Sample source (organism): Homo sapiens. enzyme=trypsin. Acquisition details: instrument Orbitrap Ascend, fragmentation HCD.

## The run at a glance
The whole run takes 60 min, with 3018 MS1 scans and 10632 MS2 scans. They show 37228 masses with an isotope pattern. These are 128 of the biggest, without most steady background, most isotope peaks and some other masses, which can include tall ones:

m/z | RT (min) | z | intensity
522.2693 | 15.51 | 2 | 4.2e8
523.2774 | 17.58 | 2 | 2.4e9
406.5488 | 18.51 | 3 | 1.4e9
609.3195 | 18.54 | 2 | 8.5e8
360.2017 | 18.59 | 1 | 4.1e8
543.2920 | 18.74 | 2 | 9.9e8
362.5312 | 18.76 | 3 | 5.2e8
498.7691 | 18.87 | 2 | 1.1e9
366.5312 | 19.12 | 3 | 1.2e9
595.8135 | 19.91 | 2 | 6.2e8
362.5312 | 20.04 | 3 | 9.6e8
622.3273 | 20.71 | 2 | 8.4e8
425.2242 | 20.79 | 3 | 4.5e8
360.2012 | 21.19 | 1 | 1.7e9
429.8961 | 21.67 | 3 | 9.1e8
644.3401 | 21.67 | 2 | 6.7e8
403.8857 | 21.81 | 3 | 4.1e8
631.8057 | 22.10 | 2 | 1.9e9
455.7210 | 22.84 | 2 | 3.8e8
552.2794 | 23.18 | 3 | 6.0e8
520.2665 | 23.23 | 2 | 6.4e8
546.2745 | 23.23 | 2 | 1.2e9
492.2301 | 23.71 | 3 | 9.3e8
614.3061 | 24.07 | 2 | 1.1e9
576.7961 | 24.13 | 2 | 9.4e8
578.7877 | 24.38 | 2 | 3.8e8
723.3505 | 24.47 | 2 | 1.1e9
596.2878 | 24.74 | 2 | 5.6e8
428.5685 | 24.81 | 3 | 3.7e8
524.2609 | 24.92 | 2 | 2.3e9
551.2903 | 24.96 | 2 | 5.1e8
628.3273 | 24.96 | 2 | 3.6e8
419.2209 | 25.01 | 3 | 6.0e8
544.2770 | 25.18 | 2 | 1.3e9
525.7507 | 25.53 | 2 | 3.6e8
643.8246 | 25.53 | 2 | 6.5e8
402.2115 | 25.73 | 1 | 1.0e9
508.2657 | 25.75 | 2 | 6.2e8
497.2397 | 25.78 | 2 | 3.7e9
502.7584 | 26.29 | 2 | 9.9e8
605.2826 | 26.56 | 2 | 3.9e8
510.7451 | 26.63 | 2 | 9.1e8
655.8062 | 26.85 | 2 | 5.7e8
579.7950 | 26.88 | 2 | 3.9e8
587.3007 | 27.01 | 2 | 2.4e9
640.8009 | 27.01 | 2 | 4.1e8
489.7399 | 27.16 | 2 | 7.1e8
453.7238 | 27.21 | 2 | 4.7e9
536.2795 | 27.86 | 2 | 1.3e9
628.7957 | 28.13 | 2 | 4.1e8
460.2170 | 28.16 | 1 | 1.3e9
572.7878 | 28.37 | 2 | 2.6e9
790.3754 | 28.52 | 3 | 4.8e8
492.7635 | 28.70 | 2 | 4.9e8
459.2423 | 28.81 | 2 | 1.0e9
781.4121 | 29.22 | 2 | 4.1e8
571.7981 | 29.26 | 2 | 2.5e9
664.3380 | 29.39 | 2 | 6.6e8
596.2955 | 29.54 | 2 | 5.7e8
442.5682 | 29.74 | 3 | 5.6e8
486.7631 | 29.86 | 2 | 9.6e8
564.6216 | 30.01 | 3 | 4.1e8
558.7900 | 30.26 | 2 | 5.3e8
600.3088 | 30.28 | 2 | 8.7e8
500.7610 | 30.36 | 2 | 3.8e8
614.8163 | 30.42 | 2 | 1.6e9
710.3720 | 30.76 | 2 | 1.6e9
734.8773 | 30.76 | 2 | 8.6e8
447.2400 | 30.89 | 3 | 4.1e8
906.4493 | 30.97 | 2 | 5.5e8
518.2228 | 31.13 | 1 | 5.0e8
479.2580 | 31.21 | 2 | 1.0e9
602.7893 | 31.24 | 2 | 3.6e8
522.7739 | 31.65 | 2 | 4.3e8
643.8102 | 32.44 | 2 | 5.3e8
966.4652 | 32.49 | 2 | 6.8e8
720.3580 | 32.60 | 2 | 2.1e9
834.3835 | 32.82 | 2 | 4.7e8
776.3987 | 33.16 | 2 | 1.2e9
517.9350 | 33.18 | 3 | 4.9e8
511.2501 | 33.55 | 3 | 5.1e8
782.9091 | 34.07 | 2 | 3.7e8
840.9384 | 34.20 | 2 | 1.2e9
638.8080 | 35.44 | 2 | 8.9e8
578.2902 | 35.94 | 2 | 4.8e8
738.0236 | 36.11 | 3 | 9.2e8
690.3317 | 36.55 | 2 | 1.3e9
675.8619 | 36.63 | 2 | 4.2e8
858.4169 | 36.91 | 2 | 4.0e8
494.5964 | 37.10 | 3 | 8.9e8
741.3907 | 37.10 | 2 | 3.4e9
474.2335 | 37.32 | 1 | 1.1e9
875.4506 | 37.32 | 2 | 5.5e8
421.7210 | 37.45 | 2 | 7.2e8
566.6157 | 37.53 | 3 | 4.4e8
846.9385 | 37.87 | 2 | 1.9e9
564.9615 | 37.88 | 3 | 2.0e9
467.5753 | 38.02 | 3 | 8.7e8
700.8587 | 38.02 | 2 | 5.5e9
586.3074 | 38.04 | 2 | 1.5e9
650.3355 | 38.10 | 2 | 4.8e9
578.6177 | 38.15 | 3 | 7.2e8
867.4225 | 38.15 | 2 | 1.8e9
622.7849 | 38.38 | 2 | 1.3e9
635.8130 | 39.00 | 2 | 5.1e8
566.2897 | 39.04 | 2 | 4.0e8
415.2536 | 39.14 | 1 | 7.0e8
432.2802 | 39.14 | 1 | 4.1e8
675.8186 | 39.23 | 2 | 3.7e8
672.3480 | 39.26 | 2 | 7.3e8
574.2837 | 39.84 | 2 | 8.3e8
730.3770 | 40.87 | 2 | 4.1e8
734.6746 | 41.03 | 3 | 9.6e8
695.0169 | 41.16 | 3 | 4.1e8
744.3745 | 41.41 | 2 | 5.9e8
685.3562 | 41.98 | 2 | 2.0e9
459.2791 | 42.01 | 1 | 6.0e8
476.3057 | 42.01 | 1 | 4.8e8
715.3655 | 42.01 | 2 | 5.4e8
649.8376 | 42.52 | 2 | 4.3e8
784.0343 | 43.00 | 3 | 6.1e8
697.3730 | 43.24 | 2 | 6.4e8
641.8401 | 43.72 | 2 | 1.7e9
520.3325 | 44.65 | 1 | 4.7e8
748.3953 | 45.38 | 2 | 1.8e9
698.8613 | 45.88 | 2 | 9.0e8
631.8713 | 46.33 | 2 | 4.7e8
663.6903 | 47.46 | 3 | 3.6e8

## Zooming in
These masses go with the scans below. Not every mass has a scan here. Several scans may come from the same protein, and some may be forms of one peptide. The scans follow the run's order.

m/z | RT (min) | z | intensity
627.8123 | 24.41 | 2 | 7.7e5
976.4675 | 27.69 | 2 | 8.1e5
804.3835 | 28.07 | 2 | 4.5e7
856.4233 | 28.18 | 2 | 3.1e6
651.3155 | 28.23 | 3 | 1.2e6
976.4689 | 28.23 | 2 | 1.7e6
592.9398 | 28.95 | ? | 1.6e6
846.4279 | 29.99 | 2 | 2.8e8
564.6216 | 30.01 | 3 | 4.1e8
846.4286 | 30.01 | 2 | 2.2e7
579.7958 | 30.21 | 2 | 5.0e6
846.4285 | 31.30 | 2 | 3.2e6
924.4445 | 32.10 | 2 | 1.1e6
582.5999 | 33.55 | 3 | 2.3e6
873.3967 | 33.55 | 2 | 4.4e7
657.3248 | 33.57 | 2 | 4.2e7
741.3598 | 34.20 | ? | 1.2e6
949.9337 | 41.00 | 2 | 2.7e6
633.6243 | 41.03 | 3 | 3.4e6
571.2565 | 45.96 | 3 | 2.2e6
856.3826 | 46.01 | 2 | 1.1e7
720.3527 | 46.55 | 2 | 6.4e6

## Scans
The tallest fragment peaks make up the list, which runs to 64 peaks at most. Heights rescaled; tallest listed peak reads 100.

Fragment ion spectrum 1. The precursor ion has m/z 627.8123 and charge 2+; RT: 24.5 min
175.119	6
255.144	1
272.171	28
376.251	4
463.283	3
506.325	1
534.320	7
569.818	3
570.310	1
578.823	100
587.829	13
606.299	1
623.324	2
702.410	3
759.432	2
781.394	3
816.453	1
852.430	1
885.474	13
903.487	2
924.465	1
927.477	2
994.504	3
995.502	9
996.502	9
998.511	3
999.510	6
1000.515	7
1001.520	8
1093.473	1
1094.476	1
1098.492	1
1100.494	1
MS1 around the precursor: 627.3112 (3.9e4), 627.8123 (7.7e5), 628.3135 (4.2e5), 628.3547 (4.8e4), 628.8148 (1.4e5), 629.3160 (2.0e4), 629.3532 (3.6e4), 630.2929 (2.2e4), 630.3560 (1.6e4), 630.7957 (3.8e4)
Fragment matches: 175.119 [y1], 255.144 [y2-NH3], 272.171 [y2], 376.251 [b1], 463.283 [b2], 506.325 [a3], 534.320 [b3], 578.823 [precursor-H3PO4^2+], 623.324 [y7-H3PO4], 702.410 [b5], 759.432 [b6], 781.394 [y9-H3PO4], 816.453 [b7], 885.474 [b8-H3PO4]
First choice: [+304.2071]-ASAPAGGS[+79.9663]PR
How sure: high, 99%
Protein: RING finger protein 44 (RNF44, Q7L0R7)

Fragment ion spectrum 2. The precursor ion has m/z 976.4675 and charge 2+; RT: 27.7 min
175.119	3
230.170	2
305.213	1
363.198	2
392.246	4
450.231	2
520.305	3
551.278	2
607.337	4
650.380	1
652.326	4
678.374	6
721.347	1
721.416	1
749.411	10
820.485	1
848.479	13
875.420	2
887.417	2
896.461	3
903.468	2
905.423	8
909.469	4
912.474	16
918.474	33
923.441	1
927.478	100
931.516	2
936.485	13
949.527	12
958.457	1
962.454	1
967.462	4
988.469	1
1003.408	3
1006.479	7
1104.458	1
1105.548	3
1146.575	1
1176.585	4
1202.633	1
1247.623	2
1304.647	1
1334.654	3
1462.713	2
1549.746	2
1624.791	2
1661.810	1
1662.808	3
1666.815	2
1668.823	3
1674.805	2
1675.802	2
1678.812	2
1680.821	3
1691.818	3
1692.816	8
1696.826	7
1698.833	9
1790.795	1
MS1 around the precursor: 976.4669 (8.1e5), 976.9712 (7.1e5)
Fragment matches: 175.119 [y1], 305.213 [intact tag], 363.198 [y3], 392.246 [b1], 450.231 [y4], 520.305 [b2], 551.278 [y5], 607.337 [b3], 650.380 [a4], 652.326 [y6], 678.374 [b4], 721.347 [y7-H3PO4], 721.416 [a5], 749.411 [b5], 820.485 [a6], 848.479 [b6], 905.423 [y9-H3PO4], 927.478 [precursor-H3PO4^2+], 931.516 [b7-H2O], 949.527 [b7], 967.462 [precursor-H2O^2+], 1003.408 [y9], 1006.479 [y10-H3PO4], 1104.458 [y10], 1105.548 [y11-H3PO4], 1176.585 [y12-H3PO4], 1202.633 [b10-H3PO4], 1247.623 [y13-H3PO4], 1334.654 [y14-H3PO4], 1462.713 [y15-H3PO4]
First choice: [+304.2071]-SQSAAVTPSS[+79.9663]TTSSTR
How sure: fairly high, 85%
Runners-up: [+304.2071]-SQSAAVTPS[+79.9663]STTSSTR (very low, 15%)
Positional isomers that this scan does not fully resolve.
Protein: Proteasomal ubiquitin receptor ADRM1 (ADRM1, Q16186)

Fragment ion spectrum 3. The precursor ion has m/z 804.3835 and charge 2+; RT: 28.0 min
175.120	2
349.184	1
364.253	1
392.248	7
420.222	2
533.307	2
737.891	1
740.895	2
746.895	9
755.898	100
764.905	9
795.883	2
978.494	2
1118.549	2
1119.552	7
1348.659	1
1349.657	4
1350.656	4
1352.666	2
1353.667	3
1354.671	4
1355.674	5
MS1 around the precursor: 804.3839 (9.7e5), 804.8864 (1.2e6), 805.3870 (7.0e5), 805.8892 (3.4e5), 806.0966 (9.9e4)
Fragment matches: 175.120 [y1], 349.184 [y3], 364.253 [a1], 392.248 [b1], 420.222 [y4], 533.307 [y5], 1118.549 [y12-H3PO4]
First choice: [+304.2071]-SPS[+79.9663]SSTGSIASSR
How sure: very low, 20%
Runners-up: [+304.2071]-SPSS[+79.9663]STGSIASSR (very low, 20%); [+304.2071]-SPSSS[+79.9663]TGSIASSR (very low, 20%); [+304.2071]-SPSSSTGS[+79.9663]IASSR (very low, 15%); anything else (very low, 25%)
Positional isomers that this scan does not fully resolve.
Protein: Disintegrin and metalloproteinase domain-containing protein 22 (ADAM22, Q9P0K1), if the peptide is right

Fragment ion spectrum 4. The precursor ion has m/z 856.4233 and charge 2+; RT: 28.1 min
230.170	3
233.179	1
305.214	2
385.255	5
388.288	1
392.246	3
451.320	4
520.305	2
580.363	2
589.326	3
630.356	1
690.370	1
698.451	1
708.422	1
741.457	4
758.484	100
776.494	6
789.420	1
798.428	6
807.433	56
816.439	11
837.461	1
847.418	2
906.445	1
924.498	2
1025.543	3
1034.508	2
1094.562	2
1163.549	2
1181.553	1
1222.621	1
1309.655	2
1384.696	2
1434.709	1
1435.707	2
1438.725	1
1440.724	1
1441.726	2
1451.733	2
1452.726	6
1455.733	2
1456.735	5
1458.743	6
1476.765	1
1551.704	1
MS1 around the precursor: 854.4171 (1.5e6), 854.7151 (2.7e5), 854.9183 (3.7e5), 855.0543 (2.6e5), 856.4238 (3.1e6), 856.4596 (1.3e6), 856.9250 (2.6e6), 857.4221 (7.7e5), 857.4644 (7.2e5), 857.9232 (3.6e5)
Fragment matches: 305.214 [intact tag], 392.246 [b1], 451.320 [y1], 520.305 [b2], 580.363 [y2], 589.326 [b3-H3PO4], 690.370 [b4-H3PO4], 708.422 [y3], 807.433 [precursor-H3PO4^2+], 837.461 [y4], 847.418 [precursor-H2O^2+], 906.445 [b6-H3PO4], 924.498 [y5], 1025.543 [y6], 1034.508 [b7-H3PO4], 1094.562 [y7-H3PO4], 1163.549 [b8-H3PO4], 1222.621 [y8-H3PO4]
First choice: [+304.2071]-SQS[+79.9663]TSEQEK[+304.2071]
How sure: high, 98%
Protein: Breakpoint cluster region protein (BCR, P11274)

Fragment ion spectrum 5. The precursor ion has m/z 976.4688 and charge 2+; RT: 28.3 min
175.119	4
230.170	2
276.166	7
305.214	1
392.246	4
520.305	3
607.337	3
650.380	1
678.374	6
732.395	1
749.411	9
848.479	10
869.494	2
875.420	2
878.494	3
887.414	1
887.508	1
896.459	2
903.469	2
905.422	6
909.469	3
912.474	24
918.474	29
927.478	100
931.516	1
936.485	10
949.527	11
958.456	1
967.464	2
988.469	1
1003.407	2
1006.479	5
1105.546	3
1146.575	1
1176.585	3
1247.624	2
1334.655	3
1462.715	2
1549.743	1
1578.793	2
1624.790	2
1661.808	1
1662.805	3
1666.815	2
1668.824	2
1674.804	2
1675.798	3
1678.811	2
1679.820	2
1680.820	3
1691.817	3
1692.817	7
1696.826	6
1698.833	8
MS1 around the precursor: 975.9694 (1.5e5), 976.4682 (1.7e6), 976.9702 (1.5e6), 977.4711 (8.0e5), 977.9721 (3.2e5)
Fragment matches: 175.119 [y1], 276.166 [y2], 305.214 [intact tag], 392.246 [b1], 520.305 [b2], 607.337 [b3], 650.380 [a4], 678.374 [b4], 749.411 [b5], 848.479 [b6], 927.478 [precursor-H3PO4^2+], 931.516 [b7-H2O], 949.527 [b7], 967.464 [precursor-H2O^2+], 1003.407 [y9], 1006.479 [y10-H3PO4], 1105.546 [y11-H3PO4], 1176.585 [y12-H3PO4], 1247.624 [y13-H3PO4], 1334.655 [y14-H3PO4], 1462.715 [y15-H3PO4], 1578.793 [b14-H3PO4]
First choice: [+304.2071]-SQSAAVTPSSTTSS[+79.9663]TR
How sure: very low, 30%
Runners-up: [+304.2071]-SQSAAVTPSS[+79.9663]TTSSTR (very low, 15%); [+304.2071]-SQSAAVTPSSTTS[+79.9663]STR (very low, 15%); [+304.2071]-SQSAAVTPS[+79.9663]STTSSTR (very low, 15%); anything else (very low, 25%)
Positional isomers that this scan does not fully resolve.
Protein: Proteasomal ubiquitin receptor ADRM1 (ADRM1, Q16186), if the peptide is right

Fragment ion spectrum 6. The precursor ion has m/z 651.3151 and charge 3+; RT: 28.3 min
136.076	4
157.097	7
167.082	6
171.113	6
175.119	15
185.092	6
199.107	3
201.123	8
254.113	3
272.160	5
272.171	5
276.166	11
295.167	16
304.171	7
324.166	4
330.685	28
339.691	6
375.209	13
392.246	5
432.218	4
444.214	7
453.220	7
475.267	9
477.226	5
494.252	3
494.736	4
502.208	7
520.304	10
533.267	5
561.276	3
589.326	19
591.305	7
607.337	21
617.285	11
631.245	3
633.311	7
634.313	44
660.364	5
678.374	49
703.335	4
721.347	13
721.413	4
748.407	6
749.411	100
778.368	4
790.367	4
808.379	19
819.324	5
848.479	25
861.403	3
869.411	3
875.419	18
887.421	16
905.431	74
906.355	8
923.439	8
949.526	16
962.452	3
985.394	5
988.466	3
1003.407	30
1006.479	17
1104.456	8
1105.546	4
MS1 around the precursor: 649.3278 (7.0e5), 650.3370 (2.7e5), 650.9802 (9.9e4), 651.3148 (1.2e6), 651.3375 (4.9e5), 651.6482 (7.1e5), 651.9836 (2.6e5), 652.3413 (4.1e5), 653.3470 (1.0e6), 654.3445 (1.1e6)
The same neutral mass as scan 2, in a different charge state. A modification may sit on another residue here, which would move the fragments between the two sites. The peaks in common include that scan's b3, b4, b5, b6, b7, y1, y9 and y10.
Fragment matches: 157.097 [int(PS-CO)], 167.082 [int(PS-H2O)], 171.113 [int(AV)], 175.119 [y1], 185.092 [int(PS)], 199.107 [int(TP)], 201.123 [int(VT)], 272.160 [int(AVT)], 276.166 [y2], 392.246 [b1], 432.218 [y4-H3PO4], 453.220 [y9-H3PO4^2+], 502.208 [y9^2+], 520.304 [b2], 533.267 [y5-H3PO4], 589.326 [b3-H2O], 607.337 [b3], 631.245 [y5], 634.313 [y6-H3PO4], 660.364 [b4-H2O], 678.374 [b4], 721.347 [y7-H3PO4], 721.413 [a5], 749.411 [b5], 808.379 [y8-H3PO4], 819.324 [y7], 848.479 [b6], 905.431 [y9-H3PO4], 906.355 [y8], 949.526 [b7], 985.394 [y9-H2O], 1003.407 [y9], 1006.479 [y10-H3PO4], 1104.456 [y10], 1105.546 [y11-H3PO4]
First choice: [+304.2071]-SQSAAVTPSSTTSS[+79.9663]TR
How sure: low, 55%
Runners-up: [+304.2071]-SQSAAVTPSSTTS[+79.9663]STR (very low, 30%); [+304.2071]-SQSAAVTPSSTT[+79.9663]SSTR (very low, 10%)
Positional isomers that this scan does not fully resolve.
Protein: Proteasomal ubiquitin receptor ADRM1 (ADRM1, Q16186)

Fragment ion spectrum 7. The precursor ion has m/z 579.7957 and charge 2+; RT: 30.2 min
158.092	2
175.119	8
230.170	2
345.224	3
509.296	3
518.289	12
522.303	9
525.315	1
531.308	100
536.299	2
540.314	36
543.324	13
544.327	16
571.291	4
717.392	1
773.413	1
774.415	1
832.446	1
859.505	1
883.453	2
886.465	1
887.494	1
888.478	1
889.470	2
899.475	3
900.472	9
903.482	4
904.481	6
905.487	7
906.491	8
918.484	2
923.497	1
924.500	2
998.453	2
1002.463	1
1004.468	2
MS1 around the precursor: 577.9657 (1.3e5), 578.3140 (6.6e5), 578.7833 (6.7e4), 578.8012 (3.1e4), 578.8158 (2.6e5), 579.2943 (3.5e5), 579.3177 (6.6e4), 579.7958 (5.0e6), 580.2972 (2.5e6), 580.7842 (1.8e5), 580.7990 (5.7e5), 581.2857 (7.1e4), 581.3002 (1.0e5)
Fragment matches: 158.092 [y1-NH3], 175.119 [y1], 518.289 [b3-H3PO4], 525.315 [y5-H2O], 543.324 [y5], 571.291 [precursor-NH3^2+], 773.413 [b6-H3PO4]
First choice: [+304.2071]-SGS[+79.9663]PSALR
How sure: medium, 75%
Runners-up: [+304.2071]-S[+79.9663]GSPSALR (very low, 10%); anything else (very low, 15%)
Positional isomers that this scan does not fully resolve.
Protein: Retinoic acid receptor responder protein 1 (RARRES1, P49788)

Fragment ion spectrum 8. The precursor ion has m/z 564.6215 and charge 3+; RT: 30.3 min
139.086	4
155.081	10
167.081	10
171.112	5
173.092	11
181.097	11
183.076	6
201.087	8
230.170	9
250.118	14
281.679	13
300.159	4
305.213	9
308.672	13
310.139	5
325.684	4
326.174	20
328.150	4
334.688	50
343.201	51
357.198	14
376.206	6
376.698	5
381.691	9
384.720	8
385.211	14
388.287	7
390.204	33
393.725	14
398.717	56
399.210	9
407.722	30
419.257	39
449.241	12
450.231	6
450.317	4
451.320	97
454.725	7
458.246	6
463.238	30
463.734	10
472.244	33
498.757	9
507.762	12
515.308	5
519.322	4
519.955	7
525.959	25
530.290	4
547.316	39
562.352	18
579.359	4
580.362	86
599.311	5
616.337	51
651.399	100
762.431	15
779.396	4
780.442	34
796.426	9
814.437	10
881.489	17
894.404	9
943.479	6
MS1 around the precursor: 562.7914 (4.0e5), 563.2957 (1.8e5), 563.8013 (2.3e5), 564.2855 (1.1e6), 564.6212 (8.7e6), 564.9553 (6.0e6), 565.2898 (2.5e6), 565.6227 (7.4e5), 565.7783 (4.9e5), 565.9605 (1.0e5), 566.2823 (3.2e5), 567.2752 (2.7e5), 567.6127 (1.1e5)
Fragment matches: 173.092 [int(EA-CO)], 183.076 [int(EA-H2O)], 201.087 [int(EA)], 281.679 [y2-H2O^2+], 305.213 [intact tag], 310.139 [int(PTE-H2O)], 328.150 [int(PTE)], 419.257 [b1], 451.320 [y1], 519.322 [a2], 530.290 [b2-NH3], 547.316 [b2], 562.352 [y2-H2O], 580.362 [y2], 616.337 [b3-H3PO4], 651.399 [y3], 762.431 [y4-H2O], 780.442 [y4], 814.437 [b5-H3PO4], 881.489 [y5], 894.404 [b5-H2O], 943.479 [b6-H3PO4]
First choice: [+304.2071]-NQS[+79.9663]PTEAEK[+304.2071]
How sure: high, 99%
Protein: Nuclear pore complex protein Nup88 (NUP88, Q99567)

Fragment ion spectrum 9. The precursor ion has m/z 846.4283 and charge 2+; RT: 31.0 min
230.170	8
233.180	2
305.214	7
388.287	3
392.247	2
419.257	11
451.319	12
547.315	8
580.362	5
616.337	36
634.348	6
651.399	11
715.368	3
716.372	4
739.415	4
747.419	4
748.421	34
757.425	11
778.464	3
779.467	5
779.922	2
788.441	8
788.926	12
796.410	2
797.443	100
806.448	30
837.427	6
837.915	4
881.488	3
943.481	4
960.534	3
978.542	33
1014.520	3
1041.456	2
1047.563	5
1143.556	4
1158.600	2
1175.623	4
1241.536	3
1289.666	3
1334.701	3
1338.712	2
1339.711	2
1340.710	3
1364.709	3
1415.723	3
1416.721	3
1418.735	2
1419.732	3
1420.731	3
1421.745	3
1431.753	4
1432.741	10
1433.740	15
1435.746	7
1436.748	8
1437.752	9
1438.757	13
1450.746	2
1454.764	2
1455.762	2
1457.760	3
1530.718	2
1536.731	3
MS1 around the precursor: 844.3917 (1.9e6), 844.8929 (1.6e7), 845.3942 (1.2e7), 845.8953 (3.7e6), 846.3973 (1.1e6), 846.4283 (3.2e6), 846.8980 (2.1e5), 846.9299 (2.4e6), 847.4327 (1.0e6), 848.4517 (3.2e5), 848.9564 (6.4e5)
The same neutral mass as scan 8, in a different charge state. The peaks in common include scan 8's b1, b2, y1, y2, y3 and y5.
Fragment matches: 305.214 [intact tag], 419.257 [b1], 451.319 [y1], 547.315 [b2], 580.362 [y2], 616.337 [b3-H3PO4], 651.399 [y3], 797.443 [precursor-H3PO4^2+], 837.427 [precursor-H2O^2+], 837.915 [precursor-NH3^2+], 881.488 [y5], 943.481 [b6-H3PO4], 960.534 [y6-H2O], 978.542 [y6], 1014.520 [b7-H3PO4], 1041.456 [b6], 1047.563 [y7-H3PO4], 1143.556 [b8-H3PO4], 1175.623 [y8-H3PO4], 1241.536 [b8]
First choice: [+304.2071]-NQS[+79.9663]PTEAEK[+304.2071]
How sure: high, 99%
Protein: Nuclear pore complex protein Nup88 (NUP88, Q99567)

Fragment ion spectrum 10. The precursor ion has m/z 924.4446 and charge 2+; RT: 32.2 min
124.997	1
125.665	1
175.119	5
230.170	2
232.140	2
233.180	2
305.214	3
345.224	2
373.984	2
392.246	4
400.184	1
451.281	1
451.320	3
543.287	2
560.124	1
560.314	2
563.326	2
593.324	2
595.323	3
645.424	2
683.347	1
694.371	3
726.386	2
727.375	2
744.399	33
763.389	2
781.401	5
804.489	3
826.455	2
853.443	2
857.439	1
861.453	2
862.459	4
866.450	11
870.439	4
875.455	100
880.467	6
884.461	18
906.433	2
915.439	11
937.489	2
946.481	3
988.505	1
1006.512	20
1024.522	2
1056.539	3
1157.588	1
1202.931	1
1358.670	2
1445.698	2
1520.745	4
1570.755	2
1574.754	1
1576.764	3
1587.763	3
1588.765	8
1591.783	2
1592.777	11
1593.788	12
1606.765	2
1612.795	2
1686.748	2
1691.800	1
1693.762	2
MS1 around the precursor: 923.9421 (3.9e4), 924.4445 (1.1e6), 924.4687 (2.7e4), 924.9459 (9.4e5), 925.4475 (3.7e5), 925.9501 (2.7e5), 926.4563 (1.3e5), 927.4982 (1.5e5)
Fragment matches: 175.119 [y1], 232.140 [y2], 305.214 [intact tag], 345.224 [y3], 392.246 [b1], 400.184 [int(PSNT)], 451.281 [a2], 543.287 [y5-NH3], 560.314 [y5], 593.324 [b3], 694.371 [b4], 726.386 [y7-H2O], 727.375 [y7-NH3], 744.399 [y7], 763.389 [b5-H2O], 781.401 [b5], 862.459 [b6-H2O], 870.439 [y9-H3PO4], 875.455 [precursor-H3PO4^2+], 880.467 [b6], 915.439 [precursor-H2O^2+], 937.489 [b7], 1006.512 [b8-H3PO4], 1056.539 [y11-H3PO4], 1157.588 [y12-H3PO4], 1358.670 [y14-H3PO4]
First choice: [+304.2071]-SSNTSVGS[+79.9663]PSNTIGR
How sure: high, 98%
Protein: CLIP-associating protein 1 (CLASP1, Q7Z460)

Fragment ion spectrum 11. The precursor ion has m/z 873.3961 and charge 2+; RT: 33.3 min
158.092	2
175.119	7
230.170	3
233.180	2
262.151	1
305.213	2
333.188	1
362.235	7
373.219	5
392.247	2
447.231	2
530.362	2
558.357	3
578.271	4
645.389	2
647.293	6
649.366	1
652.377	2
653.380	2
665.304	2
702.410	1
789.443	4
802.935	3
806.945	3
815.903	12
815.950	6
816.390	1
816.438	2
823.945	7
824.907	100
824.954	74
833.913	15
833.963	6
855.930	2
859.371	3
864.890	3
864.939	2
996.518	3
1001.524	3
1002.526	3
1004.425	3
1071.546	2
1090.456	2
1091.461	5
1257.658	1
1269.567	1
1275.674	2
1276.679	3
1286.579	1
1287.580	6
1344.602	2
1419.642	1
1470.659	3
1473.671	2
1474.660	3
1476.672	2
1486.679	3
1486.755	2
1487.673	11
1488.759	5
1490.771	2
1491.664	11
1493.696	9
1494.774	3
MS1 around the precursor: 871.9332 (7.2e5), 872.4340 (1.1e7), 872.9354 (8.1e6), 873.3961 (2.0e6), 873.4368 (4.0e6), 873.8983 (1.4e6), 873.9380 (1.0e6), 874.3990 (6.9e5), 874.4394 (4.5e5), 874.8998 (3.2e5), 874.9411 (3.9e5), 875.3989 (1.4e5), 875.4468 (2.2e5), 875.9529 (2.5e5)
Fragment matches: 158.092 [y1-NH3], 175.119 [y1], 262.151 [y2], 305.213 [intact tag], 333.188 [y3], 362.235 [b1], 447.231 [y4], 530.362 [a3], 558.357 [b3], 578.271 [y5], 645.389 [b4], 647.293 [y6-H3PO4], 702.410 [b5], 789.443 [b6], 859.371 [y8-H3PO4], 864.890 [precursor-NH3^2+], 1001.524 [b8], 1002.526 [b8 isotope], 1090.456 [y11-H3PO4], 1286.579 [y13-H3PO4]
First choice: [+304.2071]-GPVSGSPDS[+79.9663]MNASR
How sure: fairly high, 90%
Protein: Inhibitor of nuclear factor kappa-B kinase subunit beta (IKBKB, O14920)

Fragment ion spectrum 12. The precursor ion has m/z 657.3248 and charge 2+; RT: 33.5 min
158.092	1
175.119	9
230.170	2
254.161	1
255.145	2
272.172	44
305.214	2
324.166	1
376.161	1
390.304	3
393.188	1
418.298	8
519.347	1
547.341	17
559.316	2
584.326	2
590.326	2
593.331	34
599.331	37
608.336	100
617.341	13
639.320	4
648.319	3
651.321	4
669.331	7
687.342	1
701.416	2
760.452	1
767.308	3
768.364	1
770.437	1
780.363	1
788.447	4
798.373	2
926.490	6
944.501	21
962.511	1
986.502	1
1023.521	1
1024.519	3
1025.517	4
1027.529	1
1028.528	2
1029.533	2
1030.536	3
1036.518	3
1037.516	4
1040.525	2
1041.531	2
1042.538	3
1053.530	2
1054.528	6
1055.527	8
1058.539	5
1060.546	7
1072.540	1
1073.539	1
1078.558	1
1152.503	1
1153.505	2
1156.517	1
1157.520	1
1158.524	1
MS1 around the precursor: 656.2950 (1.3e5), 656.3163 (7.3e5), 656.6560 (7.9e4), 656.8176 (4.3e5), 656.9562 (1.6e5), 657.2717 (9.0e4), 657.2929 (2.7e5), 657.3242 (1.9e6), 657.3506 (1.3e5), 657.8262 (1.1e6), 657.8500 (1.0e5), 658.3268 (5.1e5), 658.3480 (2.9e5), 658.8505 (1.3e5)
Fragment matches: 158.092 [y1-NH3], 175.119 [y1], 254.161 [y2-H2O], 255.145 [y2-NH3], 272.172 [y2], 305.214 [intact tag], 390.304 [a1], 418.298 [b1], 519.347 [a2], 547.341 [b2], 608.336 [precursor-H3PO4^2+], 648.319 [precursor-H2O^2+], 669.331 [y7-H3PO4], 701.416 [b4], 760.452 [a5], 767.308 [y7], 770.437 [b5-H2O], 788.447 [b5], 798.373 [y8-H3PO4], 944.501 [b7-H3PO4]
First choice: [+304.2071]-IEPGSSS[+79.9663]PR
How sure: high, 98%
Protein: Ras-specific guanine nucleotide-releasing factor RalGPS1 (RALGPS1, Q5JS13)

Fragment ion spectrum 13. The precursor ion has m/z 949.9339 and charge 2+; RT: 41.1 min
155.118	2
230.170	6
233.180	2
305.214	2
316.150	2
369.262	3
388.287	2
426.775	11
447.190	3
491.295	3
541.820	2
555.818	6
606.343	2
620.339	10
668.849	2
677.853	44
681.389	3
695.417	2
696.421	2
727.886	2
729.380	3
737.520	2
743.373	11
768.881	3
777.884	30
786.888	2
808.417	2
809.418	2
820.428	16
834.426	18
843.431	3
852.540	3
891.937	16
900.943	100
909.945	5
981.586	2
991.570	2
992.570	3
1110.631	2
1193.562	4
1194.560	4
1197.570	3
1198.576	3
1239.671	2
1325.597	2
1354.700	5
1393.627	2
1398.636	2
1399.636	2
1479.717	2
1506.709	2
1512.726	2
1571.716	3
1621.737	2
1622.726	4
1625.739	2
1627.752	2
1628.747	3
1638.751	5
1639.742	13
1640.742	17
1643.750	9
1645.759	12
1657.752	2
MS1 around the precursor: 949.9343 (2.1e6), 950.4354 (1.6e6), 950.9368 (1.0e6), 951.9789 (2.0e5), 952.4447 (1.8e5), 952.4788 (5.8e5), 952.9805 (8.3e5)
Fragment matches: 305.214 [intact tag], 316.150 [y3-H3PO4], 447.190 [y4-H3PO4], 620.339 [b5^2+], 668.849 [b6-H2O^2+], 677.853 [b6^2+], 737.520 [b1], 743.373 [b7^2+], 777.884 [b8-H3PO4^2+], 834.426 [b9-H3PO4^2+], 852.540 [b2], 900.943 [precursor-H3PO4^2+], 981.586 [b3], 1110.631 [b4], 1239.671 [b5], 1354.700 [b6]
First choice: [+304.2071]-K[+304.2071]DEEEDMS[+79.9663]LD
How sure: high, 99%
Protein: Proteasomal ubiquitin receptor ADRM1 (ADRM1, Q16186)

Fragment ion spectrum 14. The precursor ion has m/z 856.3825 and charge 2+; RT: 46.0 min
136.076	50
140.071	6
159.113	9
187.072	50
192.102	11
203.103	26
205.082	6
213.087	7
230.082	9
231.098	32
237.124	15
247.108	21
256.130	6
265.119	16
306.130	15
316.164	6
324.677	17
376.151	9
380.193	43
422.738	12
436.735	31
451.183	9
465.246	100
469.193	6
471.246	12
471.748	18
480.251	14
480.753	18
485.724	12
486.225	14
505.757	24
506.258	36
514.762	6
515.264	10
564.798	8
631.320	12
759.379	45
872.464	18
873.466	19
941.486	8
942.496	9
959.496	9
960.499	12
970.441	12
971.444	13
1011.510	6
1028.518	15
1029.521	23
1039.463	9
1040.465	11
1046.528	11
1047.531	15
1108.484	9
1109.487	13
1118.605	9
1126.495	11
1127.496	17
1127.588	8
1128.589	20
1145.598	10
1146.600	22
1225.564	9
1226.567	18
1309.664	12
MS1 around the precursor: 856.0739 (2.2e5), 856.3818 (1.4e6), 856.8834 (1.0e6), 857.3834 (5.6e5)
Fragment matches: 136.076 [immonium Y], 187.072 [y2-H2O], 205.082 [y2], 306.130 [y3], 451.183 [y4-H2O], 465.246 [b1], 469.193 [y4], 631.320 [b3-H3PO4], 759.379 [b4-H3PO4], 872.464 [b5-H3PO4], 873.466 [b5-H3PO4 isotope], 959.496 [b6-H3PO4], 970.441 [b5], 971.444 [b5 isotope], 1039.463 [b6-H2O], 1046.528 [b7-H3PO4], 1126.495 [b7-H2O], 1145.598 [b8-H3PO4], 1225.564 [b8-H2O]
First choice: [+304.2071]-C[+57.0215]PS[+79.9663]QLSSVYTEG
How sure: high, 99%
Protein: Zinc finger protein GLIS3 (GLIS3, Q8NEA6)

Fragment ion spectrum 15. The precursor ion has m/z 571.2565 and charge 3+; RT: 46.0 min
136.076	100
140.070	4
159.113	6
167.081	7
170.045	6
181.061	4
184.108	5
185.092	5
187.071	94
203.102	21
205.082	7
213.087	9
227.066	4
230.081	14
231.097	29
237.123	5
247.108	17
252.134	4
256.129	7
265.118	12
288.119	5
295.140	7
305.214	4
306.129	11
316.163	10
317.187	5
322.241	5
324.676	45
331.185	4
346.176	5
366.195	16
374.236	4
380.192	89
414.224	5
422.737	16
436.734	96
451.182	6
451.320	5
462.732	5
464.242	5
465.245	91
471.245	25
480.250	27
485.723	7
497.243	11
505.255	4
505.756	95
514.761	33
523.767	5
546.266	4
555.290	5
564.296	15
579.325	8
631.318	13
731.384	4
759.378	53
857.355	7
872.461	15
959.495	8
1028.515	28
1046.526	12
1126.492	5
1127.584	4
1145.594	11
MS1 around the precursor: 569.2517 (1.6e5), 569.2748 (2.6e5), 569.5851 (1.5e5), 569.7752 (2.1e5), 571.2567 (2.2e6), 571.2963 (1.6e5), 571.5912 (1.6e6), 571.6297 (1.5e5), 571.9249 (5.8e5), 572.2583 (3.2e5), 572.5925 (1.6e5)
The same neutral mass as scan 14, in a different charge state and at about the same time. Recurring here: that scan's b1, y2 and y3.
Fragment matches: 136.076 [immonium Y], 187.071 [y2-H2O], 205.082 [y2], 288.119 [y3-H2O], 305.214 [intact tag], 306.129 [y3], 451.182 [y4-H2O], 465.245 [b1], 631.318 [b3-H3PO4], 759.378 [b4-H3PO4], 857.355 [b4], 872.461 [b5-H3PO4], 959.495 [b6-H3PO4], 1046.526 [b7-H3PO4], 1126.492 [b7-H2O], 1145.594 [b8-H3PO4]
First choice: [+304.2071]-C[+57.0215]PS[+79.9663]QLSSVYTEG
How sure: high, 99%
Protein: Zinc finger protein GLIS3 (GLIS3, Q8NEA6)

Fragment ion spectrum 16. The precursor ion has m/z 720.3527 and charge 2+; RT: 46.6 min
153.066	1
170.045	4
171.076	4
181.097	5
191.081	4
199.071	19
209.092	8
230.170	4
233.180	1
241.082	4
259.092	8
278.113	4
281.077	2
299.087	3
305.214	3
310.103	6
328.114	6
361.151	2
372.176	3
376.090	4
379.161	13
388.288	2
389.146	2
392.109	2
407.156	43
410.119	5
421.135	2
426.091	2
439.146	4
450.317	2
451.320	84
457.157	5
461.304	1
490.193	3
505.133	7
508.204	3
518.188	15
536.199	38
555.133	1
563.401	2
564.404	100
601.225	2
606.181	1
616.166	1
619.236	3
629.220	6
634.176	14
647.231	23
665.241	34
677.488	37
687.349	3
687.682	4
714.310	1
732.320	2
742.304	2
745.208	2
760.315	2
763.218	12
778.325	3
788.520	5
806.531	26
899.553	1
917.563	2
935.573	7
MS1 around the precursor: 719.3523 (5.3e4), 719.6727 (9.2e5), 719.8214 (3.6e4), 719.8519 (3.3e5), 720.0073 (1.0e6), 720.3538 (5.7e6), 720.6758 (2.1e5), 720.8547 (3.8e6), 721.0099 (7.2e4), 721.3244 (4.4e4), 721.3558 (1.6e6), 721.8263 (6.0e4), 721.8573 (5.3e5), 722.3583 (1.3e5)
Fragment matches: none made
First choice: no reliable match

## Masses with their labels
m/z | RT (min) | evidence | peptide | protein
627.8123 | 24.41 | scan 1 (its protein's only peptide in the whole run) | [+304.2071]-ASAPAGGS[+79.9663]PR | RNF44 (rests on one peptide)
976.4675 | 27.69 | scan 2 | [+304.2071]-SQSAAVTPSS[+79.9663]TTSSTR (site uncertain) | ADRM1
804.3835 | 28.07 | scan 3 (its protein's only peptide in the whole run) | [+304.2071]-SPS[+79.9663]SSTGSIASSR (only a guess) | ADAM22, if the peptide is right (rests on one peptide)
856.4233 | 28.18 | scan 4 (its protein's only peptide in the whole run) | [+304.2071]-SQS[+79.9663]TSEQEK[+304.2071] | BCR (rests on one peptide)
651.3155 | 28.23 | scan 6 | [+304.2071]-SQSAAVTPSSTTSS[+79.9663]TR (site uncertain) | ADRM1
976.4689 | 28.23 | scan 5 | [+304.2071]-SQSAAVTPSSTTSS[+79.9663]TR (only a guess) | ADRM1, if the peptide is right
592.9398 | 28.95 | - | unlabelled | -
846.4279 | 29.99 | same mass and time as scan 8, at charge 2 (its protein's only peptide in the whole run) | [+304.2071]-NQS[+79.9663]PTEAEK[+304.2071] | NUP88 (rests on one peptide)
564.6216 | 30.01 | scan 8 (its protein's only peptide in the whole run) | [+304.2071]-NQS[+79.9663]PTEAEK[+304.2071] | NUP88 (rests on one peptide)
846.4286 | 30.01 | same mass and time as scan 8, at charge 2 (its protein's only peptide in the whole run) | [+304.2071]-NQS[+79.9663]PTEAEK[+304.2071] | NUP88 (rests on one peptide)
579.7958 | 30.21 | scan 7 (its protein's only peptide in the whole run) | [+304.2071]-SGS[+79.9663]PSALR (site uncertain) | RARRES1 (rests on one peptide)
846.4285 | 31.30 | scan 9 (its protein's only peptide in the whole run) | [+304.2071]-NQS[+79.9663]PTEAEK[+304.2071] | NUP88 (rests on one peptide)
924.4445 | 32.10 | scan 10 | [+304.2071]-SSNTSVGS[+79.9663]PSNTIGR | CLASP1
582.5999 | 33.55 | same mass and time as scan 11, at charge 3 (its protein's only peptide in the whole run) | [+304.2071]-GPVSGSPDS[+79.9663]MNASR | IKBKB (rests on one peptide)
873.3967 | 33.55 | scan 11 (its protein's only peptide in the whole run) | [+304.2071]-GPVSGSPDS[+79.9663]MNASR | IKBKB (rests on one peptide)
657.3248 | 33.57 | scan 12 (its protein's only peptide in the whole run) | [+304.2071]-IEPGSSS[+79.9663]PR | RALGPS1 (rests on one peptide)
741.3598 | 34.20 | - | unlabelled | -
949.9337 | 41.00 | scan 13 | [+304.2071]-K[+304.2071]DEEEDMS[+79.9663]LD | ADRM1
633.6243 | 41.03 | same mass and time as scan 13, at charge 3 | [+304.2071]-K[+304.2071]DEEEDMS[+79.9663]LD | ADRM1
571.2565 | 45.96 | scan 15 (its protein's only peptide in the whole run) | [+304.2071]-C[+57.0215]PS[+79.9663]QLSSVYTEG | GLIS3 (rests on one peptide)
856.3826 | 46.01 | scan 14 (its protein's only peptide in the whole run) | [+304.2071]-C[+57.0215]PS[+79.9663]QLSSVYTEG | GLIS3 (rests on one peptide)
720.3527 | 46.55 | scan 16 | unlabelled | -

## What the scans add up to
- Scans 2, 6 and 13: 2 peptides of Proteasomal ubiquitin receptor ADRM1 (ADRM1, Q16186). These scans cover residues 211-226 and 398-407 of its 407 residues. Scan 5 may belong here too.